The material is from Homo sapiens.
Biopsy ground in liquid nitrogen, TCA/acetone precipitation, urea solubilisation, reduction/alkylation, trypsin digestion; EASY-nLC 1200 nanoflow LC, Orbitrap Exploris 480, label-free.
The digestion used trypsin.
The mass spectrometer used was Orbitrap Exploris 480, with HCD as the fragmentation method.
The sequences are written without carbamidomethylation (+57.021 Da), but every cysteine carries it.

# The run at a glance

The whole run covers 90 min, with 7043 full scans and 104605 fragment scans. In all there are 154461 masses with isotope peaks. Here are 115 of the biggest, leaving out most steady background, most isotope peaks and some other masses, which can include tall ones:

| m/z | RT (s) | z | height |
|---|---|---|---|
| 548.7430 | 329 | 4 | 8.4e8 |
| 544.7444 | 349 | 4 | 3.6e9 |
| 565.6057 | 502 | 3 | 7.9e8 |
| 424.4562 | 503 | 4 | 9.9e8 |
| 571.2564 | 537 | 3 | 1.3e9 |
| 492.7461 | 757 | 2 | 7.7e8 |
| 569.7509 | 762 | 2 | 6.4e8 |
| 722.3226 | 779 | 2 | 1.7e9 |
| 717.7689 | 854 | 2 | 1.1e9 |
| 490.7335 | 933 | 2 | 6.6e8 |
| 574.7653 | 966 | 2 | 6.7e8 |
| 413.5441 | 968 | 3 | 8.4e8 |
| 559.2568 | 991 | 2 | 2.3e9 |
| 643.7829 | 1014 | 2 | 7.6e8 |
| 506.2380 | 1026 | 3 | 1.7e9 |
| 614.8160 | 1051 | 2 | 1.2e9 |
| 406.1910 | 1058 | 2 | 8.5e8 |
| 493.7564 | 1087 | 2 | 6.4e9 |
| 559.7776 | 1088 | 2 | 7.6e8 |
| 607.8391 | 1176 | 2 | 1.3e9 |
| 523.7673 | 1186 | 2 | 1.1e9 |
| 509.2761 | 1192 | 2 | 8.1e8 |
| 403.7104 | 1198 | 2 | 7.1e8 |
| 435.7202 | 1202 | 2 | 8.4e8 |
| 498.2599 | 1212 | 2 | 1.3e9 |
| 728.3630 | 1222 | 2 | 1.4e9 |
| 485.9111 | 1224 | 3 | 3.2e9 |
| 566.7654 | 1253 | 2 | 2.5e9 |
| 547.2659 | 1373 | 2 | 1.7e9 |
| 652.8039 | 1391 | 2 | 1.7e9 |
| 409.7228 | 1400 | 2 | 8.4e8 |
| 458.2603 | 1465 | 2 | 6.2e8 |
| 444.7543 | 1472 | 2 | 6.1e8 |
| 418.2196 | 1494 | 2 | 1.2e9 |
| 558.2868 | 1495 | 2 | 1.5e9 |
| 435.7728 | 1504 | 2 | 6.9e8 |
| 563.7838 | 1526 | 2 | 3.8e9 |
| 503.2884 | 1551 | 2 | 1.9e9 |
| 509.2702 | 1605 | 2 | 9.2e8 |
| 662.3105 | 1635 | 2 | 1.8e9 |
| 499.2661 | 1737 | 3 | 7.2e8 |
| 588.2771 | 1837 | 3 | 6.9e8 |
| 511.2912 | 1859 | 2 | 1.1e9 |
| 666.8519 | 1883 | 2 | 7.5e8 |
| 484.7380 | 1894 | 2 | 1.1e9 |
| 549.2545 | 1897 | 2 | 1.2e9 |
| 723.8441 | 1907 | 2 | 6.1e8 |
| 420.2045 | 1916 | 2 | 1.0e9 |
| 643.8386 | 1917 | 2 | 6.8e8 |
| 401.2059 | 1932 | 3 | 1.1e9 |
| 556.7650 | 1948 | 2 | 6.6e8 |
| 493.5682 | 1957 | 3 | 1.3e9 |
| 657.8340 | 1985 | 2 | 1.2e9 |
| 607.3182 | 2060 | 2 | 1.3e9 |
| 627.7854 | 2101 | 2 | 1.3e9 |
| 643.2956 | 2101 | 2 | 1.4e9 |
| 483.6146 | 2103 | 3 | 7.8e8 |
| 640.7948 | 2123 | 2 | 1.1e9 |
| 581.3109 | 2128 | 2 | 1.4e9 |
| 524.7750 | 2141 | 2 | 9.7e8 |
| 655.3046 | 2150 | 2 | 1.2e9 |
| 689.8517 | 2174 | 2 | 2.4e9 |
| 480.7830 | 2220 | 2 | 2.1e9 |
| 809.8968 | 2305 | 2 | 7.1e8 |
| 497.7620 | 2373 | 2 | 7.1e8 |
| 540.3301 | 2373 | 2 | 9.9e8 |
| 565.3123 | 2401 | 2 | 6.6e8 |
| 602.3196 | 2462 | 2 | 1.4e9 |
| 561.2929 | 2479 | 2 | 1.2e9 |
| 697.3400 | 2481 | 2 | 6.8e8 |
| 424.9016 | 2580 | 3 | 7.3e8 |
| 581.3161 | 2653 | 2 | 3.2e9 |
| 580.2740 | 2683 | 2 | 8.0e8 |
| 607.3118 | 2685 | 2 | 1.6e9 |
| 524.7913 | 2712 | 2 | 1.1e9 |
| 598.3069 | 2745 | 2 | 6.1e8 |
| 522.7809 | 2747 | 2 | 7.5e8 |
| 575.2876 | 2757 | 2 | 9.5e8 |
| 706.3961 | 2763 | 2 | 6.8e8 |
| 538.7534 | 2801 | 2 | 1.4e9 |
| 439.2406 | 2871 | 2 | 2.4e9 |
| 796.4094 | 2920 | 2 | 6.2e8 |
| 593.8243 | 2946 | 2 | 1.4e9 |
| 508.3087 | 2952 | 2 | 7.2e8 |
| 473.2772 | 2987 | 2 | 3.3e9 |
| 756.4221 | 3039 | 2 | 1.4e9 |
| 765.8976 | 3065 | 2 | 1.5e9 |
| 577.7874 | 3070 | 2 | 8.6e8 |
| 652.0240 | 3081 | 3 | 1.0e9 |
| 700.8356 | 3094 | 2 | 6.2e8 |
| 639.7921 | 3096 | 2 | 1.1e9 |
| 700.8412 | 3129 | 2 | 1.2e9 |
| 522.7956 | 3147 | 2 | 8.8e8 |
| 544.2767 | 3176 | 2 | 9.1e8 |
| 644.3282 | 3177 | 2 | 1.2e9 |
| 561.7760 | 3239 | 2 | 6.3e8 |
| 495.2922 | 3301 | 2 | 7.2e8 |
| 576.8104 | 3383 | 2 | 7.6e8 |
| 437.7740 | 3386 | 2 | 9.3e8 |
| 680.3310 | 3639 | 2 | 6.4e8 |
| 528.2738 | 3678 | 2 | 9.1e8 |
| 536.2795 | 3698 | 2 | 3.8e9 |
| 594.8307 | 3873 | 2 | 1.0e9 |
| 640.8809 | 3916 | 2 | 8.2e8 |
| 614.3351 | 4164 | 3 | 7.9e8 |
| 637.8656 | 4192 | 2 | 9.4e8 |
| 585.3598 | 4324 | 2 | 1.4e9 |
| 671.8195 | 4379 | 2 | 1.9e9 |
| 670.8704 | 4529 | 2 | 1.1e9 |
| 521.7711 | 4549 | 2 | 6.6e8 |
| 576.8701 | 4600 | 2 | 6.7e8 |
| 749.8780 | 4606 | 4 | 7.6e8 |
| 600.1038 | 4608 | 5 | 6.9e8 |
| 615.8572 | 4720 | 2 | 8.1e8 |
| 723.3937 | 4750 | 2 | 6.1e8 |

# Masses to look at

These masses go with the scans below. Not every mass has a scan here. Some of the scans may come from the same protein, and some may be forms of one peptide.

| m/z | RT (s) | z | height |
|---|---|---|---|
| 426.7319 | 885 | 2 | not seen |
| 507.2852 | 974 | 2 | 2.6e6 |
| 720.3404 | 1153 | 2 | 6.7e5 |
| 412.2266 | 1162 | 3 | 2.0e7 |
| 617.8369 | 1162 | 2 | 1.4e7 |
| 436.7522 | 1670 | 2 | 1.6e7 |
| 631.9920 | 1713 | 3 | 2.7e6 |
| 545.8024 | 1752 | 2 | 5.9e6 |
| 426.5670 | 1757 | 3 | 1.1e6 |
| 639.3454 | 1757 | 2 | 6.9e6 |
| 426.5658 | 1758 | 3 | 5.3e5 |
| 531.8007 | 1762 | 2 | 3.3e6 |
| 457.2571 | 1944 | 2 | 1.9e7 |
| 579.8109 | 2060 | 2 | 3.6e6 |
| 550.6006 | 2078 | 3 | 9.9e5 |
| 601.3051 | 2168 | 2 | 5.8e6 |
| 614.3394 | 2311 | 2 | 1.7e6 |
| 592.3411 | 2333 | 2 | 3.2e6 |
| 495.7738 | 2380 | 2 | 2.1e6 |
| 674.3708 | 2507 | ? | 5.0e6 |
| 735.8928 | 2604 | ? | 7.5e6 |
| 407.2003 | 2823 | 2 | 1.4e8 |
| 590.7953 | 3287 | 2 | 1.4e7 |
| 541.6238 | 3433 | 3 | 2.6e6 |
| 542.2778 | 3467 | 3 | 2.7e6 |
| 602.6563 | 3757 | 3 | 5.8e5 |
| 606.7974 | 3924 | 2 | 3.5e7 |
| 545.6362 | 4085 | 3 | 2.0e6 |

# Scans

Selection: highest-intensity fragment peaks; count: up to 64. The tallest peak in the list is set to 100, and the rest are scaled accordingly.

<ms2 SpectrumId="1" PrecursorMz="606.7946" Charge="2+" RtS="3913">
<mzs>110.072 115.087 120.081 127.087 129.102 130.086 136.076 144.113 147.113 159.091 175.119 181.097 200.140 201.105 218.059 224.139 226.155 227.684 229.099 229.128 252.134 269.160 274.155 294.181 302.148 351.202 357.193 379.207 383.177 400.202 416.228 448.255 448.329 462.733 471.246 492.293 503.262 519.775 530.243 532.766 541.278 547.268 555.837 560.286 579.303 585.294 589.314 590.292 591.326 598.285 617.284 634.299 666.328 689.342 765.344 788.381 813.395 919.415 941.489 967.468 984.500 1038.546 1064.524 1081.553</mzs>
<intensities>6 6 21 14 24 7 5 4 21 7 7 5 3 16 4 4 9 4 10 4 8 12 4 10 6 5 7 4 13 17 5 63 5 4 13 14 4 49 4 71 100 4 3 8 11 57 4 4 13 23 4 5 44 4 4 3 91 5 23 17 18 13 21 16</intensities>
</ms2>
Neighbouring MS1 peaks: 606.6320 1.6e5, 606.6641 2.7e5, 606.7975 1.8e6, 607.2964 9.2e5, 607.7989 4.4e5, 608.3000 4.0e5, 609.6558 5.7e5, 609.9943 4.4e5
Proposed peptides:
1. MPK(carb)FSMPGFK	60%
2. (carb)-MPKFSMPGFK	25%
The doubt is over which residue is modified.
Fragment annotation, assuming the first: 541.278 is y9 2+, 813.395 is y7, 532.766 is y9-NH3 2+, 448.255 is y4, 666.328 is y6, 129.102 is y1-H2O, 598.285 is precursor-NH3 2+, 147.113 is y1, 120.081 is Imm-F, 1064.524 is y9-NH3, 984.500 is y8, 967.468 is y8-NH3, 400.202 is b3, 1081.553 is y9, 201.105 is a2, 383.177 is b6 2+, 269.160 is internal PK(carb), 229.099 is b2, 294.181 is y2, 130.086 is y1-NH3, 302.148 is internal PGF, 416.228 is internal PK(carb)F, 351.202 is y3, 634.299 is b5, 919.415 is b8, 765.344 is b6, 503.262 is internal PK(carb)FS, 547.268 is b4, 530.243 is b4-NH3

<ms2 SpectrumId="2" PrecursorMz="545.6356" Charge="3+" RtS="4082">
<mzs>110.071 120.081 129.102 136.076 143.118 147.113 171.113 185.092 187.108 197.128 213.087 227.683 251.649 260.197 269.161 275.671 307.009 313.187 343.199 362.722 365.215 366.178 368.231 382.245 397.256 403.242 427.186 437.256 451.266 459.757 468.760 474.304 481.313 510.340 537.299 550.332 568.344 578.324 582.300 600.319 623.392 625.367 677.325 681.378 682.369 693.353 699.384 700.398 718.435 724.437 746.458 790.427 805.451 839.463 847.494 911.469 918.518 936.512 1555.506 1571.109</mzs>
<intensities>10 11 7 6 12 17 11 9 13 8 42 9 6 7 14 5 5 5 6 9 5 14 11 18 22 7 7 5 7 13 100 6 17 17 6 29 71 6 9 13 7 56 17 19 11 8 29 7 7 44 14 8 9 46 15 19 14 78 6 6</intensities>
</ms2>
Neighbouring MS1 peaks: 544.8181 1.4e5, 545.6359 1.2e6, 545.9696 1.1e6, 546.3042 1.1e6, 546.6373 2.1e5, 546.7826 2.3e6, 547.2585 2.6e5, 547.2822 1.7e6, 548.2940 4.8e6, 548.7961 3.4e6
Proposed peptides:
1. (carb)-VPKISMPDVDLHLK	85%
Fragment annotation: 468.760 is y8 2+, 936.512 is y8, 568.344 is b5, 625.367 is y5, 839.463 is y7, 724.437 is y6, 213.087 is internal PD, 550.332 is b5-H2O, 699.384 is b6, 397.256 is y3, 911.469 is b8, 681.378 is b6-H2O, 481.313 is b4, 147.113 is y1, 677.325 is internal PDVDLH, 510.340 is y4, 366.178 is internal DLH, 459.757 is y8-H2O 2+, 368.231 is b3, 110.071 is Imm-H, 362.722 is y6 2+, 185.092 is internal PD-CO, 129.102 is y1-H2O, 260.197 is y2, 313.187 is y5 2+, 275.671 is b5-H2O 2+

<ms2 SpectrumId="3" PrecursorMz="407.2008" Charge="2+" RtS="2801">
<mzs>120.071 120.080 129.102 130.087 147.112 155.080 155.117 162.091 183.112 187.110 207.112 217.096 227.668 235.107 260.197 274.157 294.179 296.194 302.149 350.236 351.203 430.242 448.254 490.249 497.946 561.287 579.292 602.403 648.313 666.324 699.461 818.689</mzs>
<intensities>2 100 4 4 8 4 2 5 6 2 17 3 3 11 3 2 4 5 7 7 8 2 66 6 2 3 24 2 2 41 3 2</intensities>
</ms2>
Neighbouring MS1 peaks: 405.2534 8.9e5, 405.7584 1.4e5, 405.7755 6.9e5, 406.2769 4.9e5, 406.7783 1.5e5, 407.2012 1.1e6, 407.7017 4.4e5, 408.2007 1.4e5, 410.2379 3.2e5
Proposed peptides:
1. FSMPGFK	99%
Fragment annotation: 120.080 is Imm-F, 448.254 is y4, 666.324 is y6, 579.292 is y5, 207.112 is a2, 235.107 is b2, 147.112 is y1, 351.203 is y3, 302.149 is internal PGF, 129.102 is y1-H2O, 294.179 is y2, 155.080 is internal PG, 130.087 is y1-NH3, 217.096 is b2-H2O, 648.313 is y6-H2O, 430.242 is y4-H2O

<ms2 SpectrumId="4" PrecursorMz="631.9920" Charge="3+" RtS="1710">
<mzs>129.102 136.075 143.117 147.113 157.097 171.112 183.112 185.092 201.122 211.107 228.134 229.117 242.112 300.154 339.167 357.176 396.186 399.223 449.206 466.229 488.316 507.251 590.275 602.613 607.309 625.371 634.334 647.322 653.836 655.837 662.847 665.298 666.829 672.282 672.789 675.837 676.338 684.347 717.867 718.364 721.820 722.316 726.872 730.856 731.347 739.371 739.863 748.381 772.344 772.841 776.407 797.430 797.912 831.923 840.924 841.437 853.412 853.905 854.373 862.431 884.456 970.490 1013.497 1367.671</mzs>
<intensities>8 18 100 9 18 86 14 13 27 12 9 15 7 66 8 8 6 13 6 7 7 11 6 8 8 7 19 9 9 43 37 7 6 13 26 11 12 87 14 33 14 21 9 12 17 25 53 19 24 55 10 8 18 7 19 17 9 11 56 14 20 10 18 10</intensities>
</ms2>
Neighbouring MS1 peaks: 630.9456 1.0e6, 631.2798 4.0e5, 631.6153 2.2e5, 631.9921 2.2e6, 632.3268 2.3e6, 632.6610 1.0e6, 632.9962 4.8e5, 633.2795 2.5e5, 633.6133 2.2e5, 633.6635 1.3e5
Proposed peptides:
1. AVEVQGPSLESGDHGK(carb)IK	85%
Fragment annotation: 143.117 is a2, 684.347 is y13 2+, 171.112 is b2, 300.154 is b3, 739.863 is y14-NH3 2+, 655.837 is y12 2+, 201.122 is internal SL, 739.371 is y14-H2O 2+, 884.456 is y8, 748.381 is y14 2+, 157.097 is internal PS-CO, 1013.497 is y9, 797.912 is y15 2+, 229.117 is internal VE, 862.431 is y16 2+, 183.112 is internal SL-H2O, 399.223 is b4, 185.092 is internal PS, 211.107 is internal VE-H2O, 676.338 is y13-NH3 2+ isotope, 675.837 is y13-NH3 2+, 507.251 is y9 2+, 147.113 is y1, 647.322 is y12-NH3 2+, 228.134 is internal VQ, 339.167 is internal EVQ-H2O, 129.102 is y1-H2O, 357.176 is internal EVQ, 797.430 is y7, 607.309 is y11 2+, 242.112 is internal GPS, 625.371 is y5, 488.316 is y4

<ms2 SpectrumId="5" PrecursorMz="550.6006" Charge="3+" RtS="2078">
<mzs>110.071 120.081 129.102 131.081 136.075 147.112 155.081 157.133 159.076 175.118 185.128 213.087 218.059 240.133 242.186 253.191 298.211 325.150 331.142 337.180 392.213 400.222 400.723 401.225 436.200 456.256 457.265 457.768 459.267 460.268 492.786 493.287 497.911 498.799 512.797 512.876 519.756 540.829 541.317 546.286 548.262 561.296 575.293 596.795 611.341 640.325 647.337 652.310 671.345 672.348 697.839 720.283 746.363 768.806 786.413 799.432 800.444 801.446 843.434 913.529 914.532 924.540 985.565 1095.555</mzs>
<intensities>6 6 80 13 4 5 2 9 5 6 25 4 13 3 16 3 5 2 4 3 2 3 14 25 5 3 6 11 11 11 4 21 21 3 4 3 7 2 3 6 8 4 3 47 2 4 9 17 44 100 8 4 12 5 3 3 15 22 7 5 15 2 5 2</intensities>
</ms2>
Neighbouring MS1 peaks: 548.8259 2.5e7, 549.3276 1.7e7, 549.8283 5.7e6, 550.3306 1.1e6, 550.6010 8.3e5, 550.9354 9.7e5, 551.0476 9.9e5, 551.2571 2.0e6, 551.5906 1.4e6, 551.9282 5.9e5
Proposed peptides:
1. SAPDVEAHGPEWNLK	90%
Fragment annotation: 129.102 is y1-H2O, 671.345 is y5-H2O, 497.911 is y13 3+, 242.186 is y2-H2O, 131.081 is a2, 746.363 is y13 2+, 697.839 is y12 2+, 843.434 is y7, 110.071 is Imm-H, 159.076 is b2, 147.112 is y1, 640.325 is y11 2+, 786.413 is y6

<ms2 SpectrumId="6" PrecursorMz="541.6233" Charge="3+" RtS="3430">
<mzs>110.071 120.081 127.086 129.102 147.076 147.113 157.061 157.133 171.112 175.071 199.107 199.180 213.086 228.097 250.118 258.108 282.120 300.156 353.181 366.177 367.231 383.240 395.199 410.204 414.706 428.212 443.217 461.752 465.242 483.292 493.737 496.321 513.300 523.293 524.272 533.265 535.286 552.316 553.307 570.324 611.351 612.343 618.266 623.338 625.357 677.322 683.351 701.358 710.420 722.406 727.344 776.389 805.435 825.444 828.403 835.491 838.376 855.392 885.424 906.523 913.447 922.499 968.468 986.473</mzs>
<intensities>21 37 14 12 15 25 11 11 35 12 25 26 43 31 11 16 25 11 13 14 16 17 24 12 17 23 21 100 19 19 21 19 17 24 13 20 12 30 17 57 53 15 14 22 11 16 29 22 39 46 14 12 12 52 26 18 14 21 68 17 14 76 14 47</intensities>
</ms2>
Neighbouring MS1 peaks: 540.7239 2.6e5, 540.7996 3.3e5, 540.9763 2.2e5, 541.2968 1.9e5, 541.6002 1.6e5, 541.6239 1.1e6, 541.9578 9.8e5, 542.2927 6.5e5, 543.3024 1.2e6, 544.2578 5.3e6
Proposed peptides:
1. (carb)-TPKISMPDVDLHVK	55%
2. TPK(carb)ISMPDVDLHVK	5%
The doubt is over which residue is modified.
Fragment annotation, assuming the first: 461.752 is y8 2+, 922.499 is y8, 570.324 is b5, 611.351 is y5, 825.444 is y7, 710.420 is y6, 552.316 is b5-H2O, 683.351 is b6-H2O, 147.113 is y1, 701.358 is b6, 110.071 is Imm-H, 465.242 is internal VDLH, 483.292 is b4, 496.321 is y4, 383.240 is y3, 677.322 is internal PDVDLH, 366.177 is internal DLH, 913.447 is b8, 353.181 is b3-NH3, 129.102 is y1-H2O

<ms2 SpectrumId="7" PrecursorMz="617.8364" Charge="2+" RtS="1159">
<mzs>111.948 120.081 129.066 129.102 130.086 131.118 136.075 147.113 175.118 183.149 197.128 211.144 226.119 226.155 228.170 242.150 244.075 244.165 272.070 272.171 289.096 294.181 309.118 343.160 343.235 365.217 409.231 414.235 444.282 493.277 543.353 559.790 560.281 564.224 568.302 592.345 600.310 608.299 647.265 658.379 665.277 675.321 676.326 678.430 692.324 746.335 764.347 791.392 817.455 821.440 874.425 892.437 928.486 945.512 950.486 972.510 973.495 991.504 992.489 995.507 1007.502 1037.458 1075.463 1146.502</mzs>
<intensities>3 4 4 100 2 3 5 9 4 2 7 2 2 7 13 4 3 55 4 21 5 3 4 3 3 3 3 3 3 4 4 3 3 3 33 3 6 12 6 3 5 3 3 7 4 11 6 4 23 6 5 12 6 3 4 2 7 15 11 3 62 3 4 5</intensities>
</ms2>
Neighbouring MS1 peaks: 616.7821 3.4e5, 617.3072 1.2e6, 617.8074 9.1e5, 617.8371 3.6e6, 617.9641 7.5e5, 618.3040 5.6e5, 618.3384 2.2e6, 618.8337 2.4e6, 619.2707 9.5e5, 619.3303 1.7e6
Proposed peptides:
1. VKGEYDVTVPK	99%
Fragment annotation: 129.102 is y1-H2O, 1007.502 is y9, 244.165 is y2, 568.302 is y10 2+, 991.504 is b9, 228.170 is b2, 892.437 is b8, 147.113 is y1, 197.128 is internal VP, 973.495 is b9-H2O, 226.155 is y2-H2O, 821.440 is y7, 874.425 is b8-H2O, 136.075 is Imm-Y, 692.324 is b6, 791.392 is b7, 950.486 is y8, 543.353 is y5, 658.379 is y6, 414.235 is b4, 559.790 is y10-NH3 2+, 343.235 is y3, 444.282 is y4, 130.086 is y1-NH3, 211.144 is b2-NH3

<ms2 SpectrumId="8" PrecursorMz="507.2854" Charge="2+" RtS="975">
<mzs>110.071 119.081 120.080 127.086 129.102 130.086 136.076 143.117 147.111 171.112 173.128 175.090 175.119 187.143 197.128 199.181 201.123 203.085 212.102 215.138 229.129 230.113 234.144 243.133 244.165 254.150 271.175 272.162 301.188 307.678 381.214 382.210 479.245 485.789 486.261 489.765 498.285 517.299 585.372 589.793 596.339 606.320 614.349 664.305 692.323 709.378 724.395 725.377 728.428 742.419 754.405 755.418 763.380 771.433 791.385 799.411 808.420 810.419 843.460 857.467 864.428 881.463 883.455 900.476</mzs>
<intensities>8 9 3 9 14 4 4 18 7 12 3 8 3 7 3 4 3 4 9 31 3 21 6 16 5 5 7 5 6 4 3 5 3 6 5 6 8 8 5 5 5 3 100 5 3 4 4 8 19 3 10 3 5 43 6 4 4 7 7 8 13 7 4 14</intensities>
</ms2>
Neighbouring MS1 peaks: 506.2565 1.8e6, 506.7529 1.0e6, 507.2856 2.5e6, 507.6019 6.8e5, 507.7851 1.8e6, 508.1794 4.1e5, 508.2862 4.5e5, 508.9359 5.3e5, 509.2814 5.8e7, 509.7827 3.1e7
Proposed peptides:
1. LEGELK(carb)GPK	90%
Fragment annotation: 771.433 is y7, 215.138 is a2, 243.133 is b2, 900.476 is y8, 129.102 is y1-H2O, 754.405 is y7-NH3, 147.111 is y1, 301.188 is y3, 585.372 is y5, 244.165 is y2, 272.162 is a3, 130.086 is y1-NH3, 883.455 is y8-NH3

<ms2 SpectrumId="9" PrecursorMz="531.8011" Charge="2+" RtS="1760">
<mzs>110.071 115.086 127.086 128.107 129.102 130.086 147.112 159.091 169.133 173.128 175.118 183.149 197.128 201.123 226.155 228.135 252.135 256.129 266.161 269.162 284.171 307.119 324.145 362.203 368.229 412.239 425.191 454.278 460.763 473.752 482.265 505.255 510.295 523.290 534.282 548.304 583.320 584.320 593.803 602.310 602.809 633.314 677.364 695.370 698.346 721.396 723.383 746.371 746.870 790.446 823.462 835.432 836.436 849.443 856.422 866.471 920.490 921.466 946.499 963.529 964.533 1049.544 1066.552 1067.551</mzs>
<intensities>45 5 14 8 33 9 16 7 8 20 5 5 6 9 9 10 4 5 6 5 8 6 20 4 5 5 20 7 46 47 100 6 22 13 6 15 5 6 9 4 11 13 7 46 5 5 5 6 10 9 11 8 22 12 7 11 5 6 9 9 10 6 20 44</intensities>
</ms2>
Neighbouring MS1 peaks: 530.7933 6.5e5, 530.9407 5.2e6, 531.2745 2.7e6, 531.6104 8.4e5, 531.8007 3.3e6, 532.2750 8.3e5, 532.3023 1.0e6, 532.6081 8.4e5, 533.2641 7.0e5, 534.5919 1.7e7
Proposed peptides:
1. VPK(carb)FSVSGAK	90%
Fragment annotation: 482.265 is y9 2+, 473.752 is y9-NH3 2+, 695.370 is y7, 129.102 is y1-H2O, 147.112 is y1, 548.304 is y6, 523.290 is precursor-NH3 2+, 849.443 is y8-NH3, 866.471 is y8, 964.533 is y9 isotope, 201.123 is y2-NH3, 963.529 is y9, 946.499 is y9-NH3, 130.086 is y1-NH3, 169.133 is a2, 677.364 is y7-H2O, 197.128 is b2, 584.320 is b5-H2O, 368.229 is b3, 362.203 is y4

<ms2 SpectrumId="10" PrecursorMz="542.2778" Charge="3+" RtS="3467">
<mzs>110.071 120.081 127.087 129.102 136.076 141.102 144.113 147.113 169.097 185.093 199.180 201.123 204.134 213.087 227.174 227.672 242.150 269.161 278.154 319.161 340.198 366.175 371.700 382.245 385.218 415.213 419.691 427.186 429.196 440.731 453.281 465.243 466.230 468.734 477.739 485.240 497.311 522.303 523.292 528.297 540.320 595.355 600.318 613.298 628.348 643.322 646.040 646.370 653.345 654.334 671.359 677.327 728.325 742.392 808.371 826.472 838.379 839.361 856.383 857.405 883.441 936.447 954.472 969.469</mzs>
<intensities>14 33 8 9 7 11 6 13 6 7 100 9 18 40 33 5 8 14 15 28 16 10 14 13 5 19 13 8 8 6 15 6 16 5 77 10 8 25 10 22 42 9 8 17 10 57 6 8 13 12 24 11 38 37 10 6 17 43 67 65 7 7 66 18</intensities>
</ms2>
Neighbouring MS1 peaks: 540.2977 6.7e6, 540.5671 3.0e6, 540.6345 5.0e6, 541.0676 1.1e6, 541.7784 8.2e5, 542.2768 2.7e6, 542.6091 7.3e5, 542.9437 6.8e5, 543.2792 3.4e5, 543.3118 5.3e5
Proposed peptides:
1. (carb)-APKISMPDVDLHMK	75%
2. APK(carb)ISMPDVDLHMK	5%
The doubt is over which residue is modified.
Fragment annotation, assuming the first: 477.739 is y8 2+, 954.472 is y8, 643.322 is y5, 540.320 is b5, 213.087 is internal PD, 742.392 is y6, 522.303 is b5-H2O, 671.359 is b6, 528.297 is y4, 415.213 is y3, 340.198 is b3, 453.281 is b4, 278.154 is y2, 371.700 is y6 2+, 110.071 is Imm-H, 147.113 is y1, 653.345 is b6-H2O, 654.334 is b6-NH3, 677.327 is internal PDVDLH, 523.292 is b5-NH3, 366.175 is internal DLH, 129.102 is y1-H2O, 201.123 is internal IS, 427.186 is internal PDVD, 185.093 is internal PD-CO, 883.441 is b8, 465.243 is internal VDLH, 468.734 is y8-H2O 2+

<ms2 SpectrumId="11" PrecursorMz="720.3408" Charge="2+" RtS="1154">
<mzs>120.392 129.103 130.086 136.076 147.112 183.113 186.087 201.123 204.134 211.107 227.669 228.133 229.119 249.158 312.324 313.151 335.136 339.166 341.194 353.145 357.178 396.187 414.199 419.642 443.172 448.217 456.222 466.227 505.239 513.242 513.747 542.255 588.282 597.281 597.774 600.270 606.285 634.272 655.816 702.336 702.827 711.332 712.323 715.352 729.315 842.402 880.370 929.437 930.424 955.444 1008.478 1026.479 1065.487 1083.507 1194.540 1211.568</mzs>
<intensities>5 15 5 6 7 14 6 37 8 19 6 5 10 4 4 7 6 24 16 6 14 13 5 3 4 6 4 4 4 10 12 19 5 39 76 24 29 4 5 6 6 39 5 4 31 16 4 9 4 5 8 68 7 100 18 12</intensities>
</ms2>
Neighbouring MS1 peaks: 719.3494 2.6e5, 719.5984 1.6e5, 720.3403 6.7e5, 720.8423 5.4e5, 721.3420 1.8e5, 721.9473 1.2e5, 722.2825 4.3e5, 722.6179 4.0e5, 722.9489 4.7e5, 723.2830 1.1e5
Proposed peptides:
1. EVQGPSLESGDHGK	99%
Fragment annotation: 1083.507 is y11, 597.774 is y12-NH3 2+, 1026.479 is y10, 711.332 is precursor-H2O 2+, 597.281 is y12-H2O 2+, 201.123 is a2, 729.315 is y7, 606.285 is y12 2+, 339.166 is b3-H2O, 600.270 is y6, 542.255 is y11 2+, 211.107 is b2-H2O, 1194.540 is y12-NH3, 341.194 is y3, 842.402 is y8, 129.103 is y1-H2O, 357.178 is b3, 396.187 is b4-H2O, 1211.568 is y12, 513.747 is y10 2+, 229.119 is b2, 513.242 is y5, 929.437 is y9, 1008.478 is y10-H2O, 204.134 is y2, 147.112 is y1, 1065.487 is y11-H2O, 186.087 is internal QG, 130.086 is y1-NH3, 228.133 is internal VQ, 414.199 is b4, 655.816 is y13 2+, 456.222 is y4, 505.239 is y10-NH3 2+

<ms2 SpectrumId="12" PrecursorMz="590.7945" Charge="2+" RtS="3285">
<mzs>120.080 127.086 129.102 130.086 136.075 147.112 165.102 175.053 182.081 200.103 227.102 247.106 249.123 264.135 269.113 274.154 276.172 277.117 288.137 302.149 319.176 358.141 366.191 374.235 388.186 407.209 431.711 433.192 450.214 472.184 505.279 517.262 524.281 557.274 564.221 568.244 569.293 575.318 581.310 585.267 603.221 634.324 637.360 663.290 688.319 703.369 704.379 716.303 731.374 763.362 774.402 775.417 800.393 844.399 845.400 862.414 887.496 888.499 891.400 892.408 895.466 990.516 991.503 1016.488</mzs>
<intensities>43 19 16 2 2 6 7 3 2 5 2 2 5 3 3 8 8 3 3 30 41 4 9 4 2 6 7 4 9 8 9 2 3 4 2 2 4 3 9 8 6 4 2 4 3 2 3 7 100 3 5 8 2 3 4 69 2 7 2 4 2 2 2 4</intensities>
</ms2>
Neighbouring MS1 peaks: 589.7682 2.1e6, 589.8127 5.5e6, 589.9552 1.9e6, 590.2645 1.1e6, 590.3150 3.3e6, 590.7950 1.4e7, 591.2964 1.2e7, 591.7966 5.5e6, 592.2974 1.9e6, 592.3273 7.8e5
Proposed peptides:
1. FK(carb)MPEMNIK	90%
Fragment annotation: 731.374 is y6, 862.414 is y7, 120.080 is Imm-F, 319.176 is b2, 302.149 is b2-NH3, 129.102 is y1-H2O, 450.214 is b3, 366.191 is y6 2+, 505.279 is y4, 472.184 is internal PEMN, 585.267 is internal PEMNI, 431.711 is y7 2+, 147.112 is y1, 358.141 is internal MPE, 374.235 is y3, 433.192 is b3-NH3, 634.324 is y5, 844.399 is y7-H2O, 227.102 is internal PE, 517.262 is y8 2+, 130.086 is y1-NH3

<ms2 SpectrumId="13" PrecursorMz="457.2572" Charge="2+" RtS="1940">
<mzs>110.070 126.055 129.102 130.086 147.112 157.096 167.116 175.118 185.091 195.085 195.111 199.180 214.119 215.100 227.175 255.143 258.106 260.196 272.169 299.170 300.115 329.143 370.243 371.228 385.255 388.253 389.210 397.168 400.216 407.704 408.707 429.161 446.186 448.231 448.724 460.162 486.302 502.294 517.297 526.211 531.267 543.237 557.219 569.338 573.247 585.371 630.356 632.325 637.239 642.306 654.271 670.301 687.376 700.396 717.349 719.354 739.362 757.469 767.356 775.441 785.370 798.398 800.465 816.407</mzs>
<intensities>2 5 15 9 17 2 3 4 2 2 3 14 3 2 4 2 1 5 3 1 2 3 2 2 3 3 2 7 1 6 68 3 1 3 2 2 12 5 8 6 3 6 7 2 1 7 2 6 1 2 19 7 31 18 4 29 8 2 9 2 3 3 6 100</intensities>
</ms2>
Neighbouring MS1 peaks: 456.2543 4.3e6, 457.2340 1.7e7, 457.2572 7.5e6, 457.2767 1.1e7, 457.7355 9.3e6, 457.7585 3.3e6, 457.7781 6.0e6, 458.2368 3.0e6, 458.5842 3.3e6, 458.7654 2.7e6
Proposed peptides:
1. GGVDVTLPR	90%
Fragment annotation: 700.396 is y6, 486.302 is y4, 585.371 is y5, 175.118 is y1, 329.143 is b4, 272.169 is y2, 385.255 is y3, 214.119 is b3, 255.143 is y2-NH3

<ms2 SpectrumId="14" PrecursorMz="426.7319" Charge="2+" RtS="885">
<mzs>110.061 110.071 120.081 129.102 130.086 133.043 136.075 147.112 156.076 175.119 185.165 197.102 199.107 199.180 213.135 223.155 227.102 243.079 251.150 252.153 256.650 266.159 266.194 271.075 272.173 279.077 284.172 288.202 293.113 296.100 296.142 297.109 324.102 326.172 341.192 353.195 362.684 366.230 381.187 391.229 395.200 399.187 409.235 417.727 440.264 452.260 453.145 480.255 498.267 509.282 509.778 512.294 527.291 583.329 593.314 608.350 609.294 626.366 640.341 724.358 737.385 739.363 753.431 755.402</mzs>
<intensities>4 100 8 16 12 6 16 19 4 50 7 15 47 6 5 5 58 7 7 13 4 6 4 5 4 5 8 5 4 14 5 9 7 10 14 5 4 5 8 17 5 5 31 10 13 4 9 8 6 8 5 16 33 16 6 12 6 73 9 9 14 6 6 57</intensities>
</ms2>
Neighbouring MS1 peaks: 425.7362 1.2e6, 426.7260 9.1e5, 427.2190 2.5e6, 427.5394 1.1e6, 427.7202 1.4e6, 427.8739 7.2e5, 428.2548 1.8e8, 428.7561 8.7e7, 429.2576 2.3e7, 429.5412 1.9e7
Proposed peptides:
1. PEVSVGHK	99%
Fragment annotation: 110.071 is Imm-H, 626.366 is y6, 227.102 is b2, 755.402 is y7, 199.107 is a2, 527.291 is y5, 147.112 is y1, 129.102 is y1-H2O, 737.385 is y7-H2O, 341.192 is y3, 440.264 is y4, 608.350 is y6-H2O, 130.086 is y1-NH3, 417.727 is precursor-H2O 2+, 326.172 is b3, 509.282 is y5-H2O, 284.172 is y2, 381.187 is internal SVGH, 266.159 is y2-H2O

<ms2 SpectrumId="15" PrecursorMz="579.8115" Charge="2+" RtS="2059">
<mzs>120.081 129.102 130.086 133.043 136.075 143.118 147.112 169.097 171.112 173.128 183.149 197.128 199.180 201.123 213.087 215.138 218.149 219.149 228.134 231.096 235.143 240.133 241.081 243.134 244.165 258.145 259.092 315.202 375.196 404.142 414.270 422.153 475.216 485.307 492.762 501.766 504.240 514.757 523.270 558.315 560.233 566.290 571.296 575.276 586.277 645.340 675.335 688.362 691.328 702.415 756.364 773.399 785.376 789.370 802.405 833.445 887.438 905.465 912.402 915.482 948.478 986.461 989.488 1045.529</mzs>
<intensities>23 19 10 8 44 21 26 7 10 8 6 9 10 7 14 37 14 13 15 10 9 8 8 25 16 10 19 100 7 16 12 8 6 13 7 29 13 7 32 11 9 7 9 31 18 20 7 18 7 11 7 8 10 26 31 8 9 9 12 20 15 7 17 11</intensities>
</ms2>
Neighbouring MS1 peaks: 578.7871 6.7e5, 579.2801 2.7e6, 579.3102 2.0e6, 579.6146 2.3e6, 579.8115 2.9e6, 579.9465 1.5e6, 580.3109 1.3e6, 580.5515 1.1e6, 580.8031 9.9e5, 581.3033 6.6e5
Proposed peptides:
1. LPDMSVK(carb)TPK	90%
Fragment annotation: 523.270 is y9 2+, 147.112 is y1, 129.102 is y1-H2O, 244.165 is y2, 948.478 is y8, 702.415 is y6, 1045.529 is y9, 130.086 is y1-NH3, 571.296 is precursor-NH3 2+, 833.445 is y7, 514.757 is y9-NH3 2+, 183.149 is a2
Another precursor seems to contribute: ELLNLAENNK (2+), giving 243.134 is b2, 375.196 is y3, 504.240 is y4, 575.276 is y5, 688.362 is y6, 802.405 is y7, 915.482 is y8

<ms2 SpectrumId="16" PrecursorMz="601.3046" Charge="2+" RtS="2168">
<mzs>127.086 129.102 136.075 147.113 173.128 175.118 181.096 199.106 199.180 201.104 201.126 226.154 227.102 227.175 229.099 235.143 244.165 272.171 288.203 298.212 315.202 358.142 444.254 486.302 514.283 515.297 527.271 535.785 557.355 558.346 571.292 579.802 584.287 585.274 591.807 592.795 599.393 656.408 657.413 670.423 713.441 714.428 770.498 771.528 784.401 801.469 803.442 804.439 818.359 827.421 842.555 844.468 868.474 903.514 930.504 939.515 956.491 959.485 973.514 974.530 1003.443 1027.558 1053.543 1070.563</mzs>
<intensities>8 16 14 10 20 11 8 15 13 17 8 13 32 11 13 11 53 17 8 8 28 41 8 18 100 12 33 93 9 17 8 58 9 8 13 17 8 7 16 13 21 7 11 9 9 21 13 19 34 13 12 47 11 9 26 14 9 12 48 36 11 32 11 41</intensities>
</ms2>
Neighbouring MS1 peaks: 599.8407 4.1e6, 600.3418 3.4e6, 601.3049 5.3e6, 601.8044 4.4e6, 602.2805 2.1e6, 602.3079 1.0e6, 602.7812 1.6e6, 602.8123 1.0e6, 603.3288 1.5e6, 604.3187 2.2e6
Proposed peptides:
1. MPEMNIK(carb)APK	90%
Fragment annotation: 535.785 is y9 2+, 244.165 is y2, 973.514 is y8, 844.468 is y7, 358.142 is b3, 1070.563 is y9, 527.271 is y9-NH3 2+, 315.202 is y3, 486.302 is y4, 201.104 is a2, 592.795 is precursor-NH3 2+, 129.102 is y1-H2O, 229.099 is b2, 226.154 is y2-H2O, 1053.543 is y9-NH3, 147.113 is y1, 956.491 is y8-NH3

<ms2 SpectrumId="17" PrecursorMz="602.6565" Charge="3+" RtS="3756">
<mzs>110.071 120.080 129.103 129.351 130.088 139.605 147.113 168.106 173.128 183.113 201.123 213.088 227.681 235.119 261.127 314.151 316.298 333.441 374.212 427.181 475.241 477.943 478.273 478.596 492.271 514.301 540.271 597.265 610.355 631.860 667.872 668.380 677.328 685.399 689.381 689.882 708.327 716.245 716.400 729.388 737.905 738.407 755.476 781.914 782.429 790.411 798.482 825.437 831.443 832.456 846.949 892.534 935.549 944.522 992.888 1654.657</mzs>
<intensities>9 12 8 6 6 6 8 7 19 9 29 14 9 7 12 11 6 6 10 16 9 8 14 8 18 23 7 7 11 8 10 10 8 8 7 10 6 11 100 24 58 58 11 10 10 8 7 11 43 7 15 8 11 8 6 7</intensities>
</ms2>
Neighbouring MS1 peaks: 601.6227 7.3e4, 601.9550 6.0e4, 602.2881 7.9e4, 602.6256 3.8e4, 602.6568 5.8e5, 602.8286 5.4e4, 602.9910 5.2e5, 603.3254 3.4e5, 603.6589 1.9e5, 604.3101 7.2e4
Proposed peptides:
1. ISMPDVDLHLK(carb)GPNVK	90%
Fragment annotation: 738.407 is y13 2+ isotope, 737.905 is y13 2+, 201.123 is b2, 729.388 is y13-NH3 2+, 514.301 is y5, 173.128 is a2, 492.271 is y13 3+, 427.181 is internal PDVD, 846.949 is y15 2+, 314.151 is b3-H2O, 935.549 is y8, 689.882 is y12 2+ isotope, 668.380 is y6-NH3, 110.071 is Imm-H, 183.113 is b2-H2O, 685.399 is y6, 129.103 is y1-H2O, 147.113 is y1, 631.860 is y11 2+, 677.328 is internal PDVDLH, 689.381 is y12 2+, 798.482 is y7, 540.271 is internal PDVDL, 130.088 is y1-NH3

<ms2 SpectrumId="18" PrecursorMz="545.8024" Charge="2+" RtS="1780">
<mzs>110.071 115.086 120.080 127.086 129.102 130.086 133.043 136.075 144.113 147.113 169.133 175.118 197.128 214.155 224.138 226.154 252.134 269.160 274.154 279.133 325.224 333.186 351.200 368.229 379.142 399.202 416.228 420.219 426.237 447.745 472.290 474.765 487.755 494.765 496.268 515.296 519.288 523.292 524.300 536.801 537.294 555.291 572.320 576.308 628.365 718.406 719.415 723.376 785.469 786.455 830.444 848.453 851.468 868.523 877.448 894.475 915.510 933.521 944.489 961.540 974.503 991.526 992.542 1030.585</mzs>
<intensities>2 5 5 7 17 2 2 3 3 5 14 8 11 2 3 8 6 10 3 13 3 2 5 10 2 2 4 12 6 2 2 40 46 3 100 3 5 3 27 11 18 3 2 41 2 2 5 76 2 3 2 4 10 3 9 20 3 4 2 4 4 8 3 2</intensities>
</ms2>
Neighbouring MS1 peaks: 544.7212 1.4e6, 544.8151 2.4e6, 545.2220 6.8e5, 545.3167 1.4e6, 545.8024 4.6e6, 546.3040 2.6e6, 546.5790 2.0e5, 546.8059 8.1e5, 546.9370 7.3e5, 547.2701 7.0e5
Proposed peptides:
1. VPK(carb)FGVSTGR	90%
Fragment annotation: 496.268 is y9 2+, 723.376 is y7, 487.755 is y9-NH3 2+, 576.308 is y6, 894.475 is y8, 537.294 is precursor-NH3 2+, 169.133 is a2, 420.219 is y4, 536.801 is precursor-H2O 2+, 197.128 is b2, 368.229 is b3, 269.160 is internal PK(carb), 877.448 is y8-NH3, 175.118 is y1, 991.526 is y9, 519.288 is y5, 120.080 is Imm-F, 351.200 is b3-NH3, 974.503 is y9-NH3, 416.228 is internal PK(carb)F, 555.291 is b5-NH3, 515.296 is b4, 447.745 is y8 2+, 572.320 is b5, 333.186 is y3

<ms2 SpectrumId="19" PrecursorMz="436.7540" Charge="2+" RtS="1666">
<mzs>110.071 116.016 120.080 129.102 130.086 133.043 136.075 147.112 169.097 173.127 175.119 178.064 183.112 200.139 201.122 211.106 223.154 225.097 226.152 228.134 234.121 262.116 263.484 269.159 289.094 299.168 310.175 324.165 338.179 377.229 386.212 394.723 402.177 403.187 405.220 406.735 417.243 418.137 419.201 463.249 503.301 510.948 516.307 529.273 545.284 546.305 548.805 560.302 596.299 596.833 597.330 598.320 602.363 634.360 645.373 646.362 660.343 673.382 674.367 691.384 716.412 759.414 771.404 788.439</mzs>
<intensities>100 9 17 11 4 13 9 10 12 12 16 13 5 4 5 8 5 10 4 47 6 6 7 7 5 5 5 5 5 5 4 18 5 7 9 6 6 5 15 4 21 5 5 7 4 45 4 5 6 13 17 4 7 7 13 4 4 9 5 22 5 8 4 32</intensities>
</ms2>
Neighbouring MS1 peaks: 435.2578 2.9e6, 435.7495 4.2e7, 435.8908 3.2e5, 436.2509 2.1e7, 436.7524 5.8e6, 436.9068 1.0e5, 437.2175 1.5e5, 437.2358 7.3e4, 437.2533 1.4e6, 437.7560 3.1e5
Proposed peptides:
1. LNVPK(carb)MK	90%
Fragment annotation: 228.134 is b2, 546.305 is y4, 645.373 is y5, 129.102 is y1-H2O, 147.112 is y1, 759.414 is y6, 211.106 is b2-NH3, 529.273 is y4-NH3, 310.175 is b3-NH3, 200.139 is a2, 130.086 is y1-NH3

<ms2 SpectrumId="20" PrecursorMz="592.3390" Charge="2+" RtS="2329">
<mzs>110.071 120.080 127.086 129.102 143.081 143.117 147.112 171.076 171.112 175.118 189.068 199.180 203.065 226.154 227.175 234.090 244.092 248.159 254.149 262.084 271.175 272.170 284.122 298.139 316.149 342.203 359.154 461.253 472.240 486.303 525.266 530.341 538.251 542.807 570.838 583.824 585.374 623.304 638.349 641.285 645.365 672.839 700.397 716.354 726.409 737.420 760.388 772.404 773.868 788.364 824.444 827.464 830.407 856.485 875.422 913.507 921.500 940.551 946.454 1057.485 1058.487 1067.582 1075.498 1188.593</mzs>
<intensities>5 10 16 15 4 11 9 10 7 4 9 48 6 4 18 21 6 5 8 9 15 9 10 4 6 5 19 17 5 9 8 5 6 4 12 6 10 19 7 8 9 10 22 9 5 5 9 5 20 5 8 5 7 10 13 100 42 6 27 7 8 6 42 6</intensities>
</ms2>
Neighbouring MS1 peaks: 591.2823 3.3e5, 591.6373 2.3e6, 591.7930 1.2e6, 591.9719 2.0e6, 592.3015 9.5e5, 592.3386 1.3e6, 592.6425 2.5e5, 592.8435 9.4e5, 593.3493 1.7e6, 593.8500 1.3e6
Against scan 13, the neutral mass is about 270.16 Da heavier. The peaks in common include that scan's y1, y2, y4, y5 and y6.
Proposed peptides:
1. VK(carb)GGVDVTLPR	90%
Fragment annotation: 913.507 is y9, 700.397 is y6, 271.175 is b2, 585.374 is y5, 856.485 is y8, 272.170 is y2, 486.303 is y4, 254.149 is b2-NH3, 316.149 is internal DVT, 1067.582 is y10-NH3, 583.824 is precursor-NH3 2+, 175.118 is y1, 298.139 is internal DVT-H2O, 542.807 is y10 2+

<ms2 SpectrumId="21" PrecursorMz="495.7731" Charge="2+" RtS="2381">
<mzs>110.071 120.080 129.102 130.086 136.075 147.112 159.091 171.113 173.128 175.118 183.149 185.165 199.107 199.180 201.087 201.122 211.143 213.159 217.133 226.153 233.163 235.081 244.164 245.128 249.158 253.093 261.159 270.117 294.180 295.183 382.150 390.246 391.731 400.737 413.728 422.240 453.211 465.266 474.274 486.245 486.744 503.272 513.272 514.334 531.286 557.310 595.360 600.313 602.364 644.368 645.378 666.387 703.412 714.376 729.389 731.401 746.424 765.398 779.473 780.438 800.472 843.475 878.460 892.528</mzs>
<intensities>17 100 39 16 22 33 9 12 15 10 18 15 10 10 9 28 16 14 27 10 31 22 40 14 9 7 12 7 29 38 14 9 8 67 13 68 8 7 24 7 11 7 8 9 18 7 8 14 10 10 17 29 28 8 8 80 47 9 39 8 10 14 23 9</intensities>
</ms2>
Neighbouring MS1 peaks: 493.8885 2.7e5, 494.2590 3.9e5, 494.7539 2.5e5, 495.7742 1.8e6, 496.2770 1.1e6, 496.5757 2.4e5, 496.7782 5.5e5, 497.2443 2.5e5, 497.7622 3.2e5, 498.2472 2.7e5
Proposed peptides:
1. FPTMK(carb)VPK	90%
Fragment annotation: 120.080 is Imm-F, 422.240 is y7 2+, 746.424 is y6, 244.164 is y2, 129.102 is y1-H2O, 147.112 is y1, 217.133 is a2, 645.378 is y5, 130.086 is y1-NH3, 600.313 is internal PTMK(carb)V, 843.475 is y7, 245.128 is b2, 413.728 is y7-NH3 2+, 226.153 is y2-H2O, 249.158 is y4-NH3 2+, 514.334 is y4

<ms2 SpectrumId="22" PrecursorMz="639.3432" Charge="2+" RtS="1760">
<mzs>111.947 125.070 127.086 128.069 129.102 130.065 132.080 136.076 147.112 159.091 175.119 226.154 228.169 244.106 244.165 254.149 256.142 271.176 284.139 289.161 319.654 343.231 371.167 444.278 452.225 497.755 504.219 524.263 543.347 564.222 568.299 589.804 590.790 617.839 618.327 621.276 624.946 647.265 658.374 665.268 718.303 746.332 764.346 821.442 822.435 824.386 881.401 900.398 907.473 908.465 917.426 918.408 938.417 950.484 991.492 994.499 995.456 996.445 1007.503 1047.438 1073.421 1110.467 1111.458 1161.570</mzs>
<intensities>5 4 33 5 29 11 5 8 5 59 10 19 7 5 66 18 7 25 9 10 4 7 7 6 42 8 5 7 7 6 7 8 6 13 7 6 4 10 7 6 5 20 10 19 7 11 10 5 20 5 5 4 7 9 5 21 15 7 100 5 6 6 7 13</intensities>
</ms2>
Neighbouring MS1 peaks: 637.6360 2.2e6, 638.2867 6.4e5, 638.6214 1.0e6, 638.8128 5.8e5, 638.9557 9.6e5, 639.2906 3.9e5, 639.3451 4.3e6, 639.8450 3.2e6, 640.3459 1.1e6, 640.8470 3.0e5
Compared with scan 7, the neutral mass is about 43.01 Da heavier. Shared peaks include that scan's y2, y3, y4, y5, y6, y7, y8 and y9. Moved by the same mass, divided by the ion's charge: scan 7's b2 to 271.176, y10 2+ to 589.804.
Proposed peptides:
1. VK(carb)GEYDVTVPK	85%
Fragment annotation: 1007.503 is y9, 244.165 is y2, 129.102 is y1-H2O, 271.176 is b2, 821.442 is y7, 226.154 is y2-H2O, 254.149 is b2-NH3, 1161.570 is y10-NH3, 950.484 is y8, 589.804 is y10 2+, 136.076 is Imm-Y, 343.231 is y3, 658.374 is y6, 543.347 is y5, 444.278 is y4, 718.303 is b6-NH3, 147.112 is y1, 917.426 is b8-H2O, 918.408 is b8-NH3

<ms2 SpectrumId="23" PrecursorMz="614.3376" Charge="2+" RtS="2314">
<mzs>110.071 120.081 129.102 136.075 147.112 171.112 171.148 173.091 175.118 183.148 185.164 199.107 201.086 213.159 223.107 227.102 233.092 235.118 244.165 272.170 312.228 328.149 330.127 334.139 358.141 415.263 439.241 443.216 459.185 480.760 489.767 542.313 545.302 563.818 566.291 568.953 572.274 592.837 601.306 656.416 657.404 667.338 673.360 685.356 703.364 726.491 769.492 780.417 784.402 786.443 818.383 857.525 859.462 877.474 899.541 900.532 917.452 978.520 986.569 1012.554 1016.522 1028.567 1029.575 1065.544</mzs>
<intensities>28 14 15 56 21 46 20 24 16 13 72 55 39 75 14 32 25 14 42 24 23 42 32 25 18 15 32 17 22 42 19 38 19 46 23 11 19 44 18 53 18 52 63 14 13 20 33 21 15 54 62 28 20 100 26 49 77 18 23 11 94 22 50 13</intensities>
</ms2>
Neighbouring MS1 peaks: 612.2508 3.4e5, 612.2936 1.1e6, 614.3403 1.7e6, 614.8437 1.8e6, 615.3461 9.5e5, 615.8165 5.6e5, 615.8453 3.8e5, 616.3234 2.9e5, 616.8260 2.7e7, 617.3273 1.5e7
Proposed peptides:
1. TPEMIIQK(carb)PK	90%
Fragment annotation: 199.107 is b2, 656.416 is y5, 667.338 is b6-H2O, 1029.575 is y8, 900.532 is y7, 563.818 is y9 2+, 171.112 is a2, 244.165 is y2, 328.149 is b3, 769.492 is y6, 459.185 is b4, 147.112 is y1, 572.274 is b5, 358.141 is internal PEM, 129.102 is y1-H2O, 415.263 is y3, 685.356 is b6, 1012.554 is y8-NH3

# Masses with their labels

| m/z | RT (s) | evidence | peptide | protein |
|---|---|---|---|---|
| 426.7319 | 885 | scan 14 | PEVSVGHK | AHNAK |
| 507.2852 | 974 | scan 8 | LEGELK(carb)GPK | AHNAK |
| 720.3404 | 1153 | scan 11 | EVQGPSLESGDHGK | AHNAK |
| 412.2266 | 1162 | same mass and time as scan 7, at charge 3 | VKGEYDVTVPK | AHNAK |
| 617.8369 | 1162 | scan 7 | VKGEYDVTVPK | AHNAK |
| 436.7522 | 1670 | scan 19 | LNVPK(carb)MK | AHNAK |
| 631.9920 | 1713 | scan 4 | AVEVQGPSLESGDHGK(carb)IK | AHNAK |
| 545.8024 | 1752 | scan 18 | VPK(carb)FGVSTGR | AHNAK |
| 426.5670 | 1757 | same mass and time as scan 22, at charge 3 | VK(carb)GEYDVTVPK | AHNAK |
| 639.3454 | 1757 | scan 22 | VK(carb)GEYDVTVPK | AHNAK |
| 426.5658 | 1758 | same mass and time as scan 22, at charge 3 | VK(carb)GEYDVTVPK | AHNAK |
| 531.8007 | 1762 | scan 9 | VPK(carb)FSVSGAK | AHNAK |
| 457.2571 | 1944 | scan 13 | GGVDVTLPR | AHNAK |
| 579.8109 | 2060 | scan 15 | LPDMSVK(carb)TPK | AHNAK |
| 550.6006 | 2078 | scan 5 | SAPDVEAHGPEWNLK | AHNAK |
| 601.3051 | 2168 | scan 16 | MPEMNIK(carb)APK | AHNAK |
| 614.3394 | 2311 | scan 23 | TPEMIIQK(carb)PK | AHNAK |
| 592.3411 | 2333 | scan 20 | VK(carb)GGVDVTLPR | AHNAK |
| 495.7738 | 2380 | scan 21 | FPTMK(carb)VPK | AHNAK |
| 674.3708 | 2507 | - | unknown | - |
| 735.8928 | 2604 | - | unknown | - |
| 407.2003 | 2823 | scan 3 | FSMPGFK | AHNAK |
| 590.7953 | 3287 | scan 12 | FK(carb)MPEMNIK | AHNAK |
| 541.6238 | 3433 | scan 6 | (carb)-TPKISMPDVDLHVK (uncertain) | AHNAK, if the peptide is right |
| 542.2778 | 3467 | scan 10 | (carb)-APKISMPDVDLHMK (site uncertain) | AHNAK |
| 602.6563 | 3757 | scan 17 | ISMPDVDLHLK(carb)GPNVK | AHNAK |
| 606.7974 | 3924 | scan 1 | MPK(carb)FSMPGFK (site uncertain) | AHNAK |
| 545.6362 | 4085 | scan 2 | (carb)-VPKISMPDVDLHLK | AHNAK |

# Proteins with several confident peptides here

- Scans 1, 2, 3, 4, 5, 7, 8, 9, 10, 11, 12, 13, 14, 15, 16, 17, 18, 19, 20, 21, 22 and 23: 21 peptides of Neuroblast differentiation-associated protein AHNAK (AHNAK, Q09666). These scans cover residues 288-320, 334-341, 429-445, 490-499, 583-593, 613-627, 687-696, 711-730, 806-833, 882-891 and 936-956 of its 5890 residues. Scan 6 may belong here too.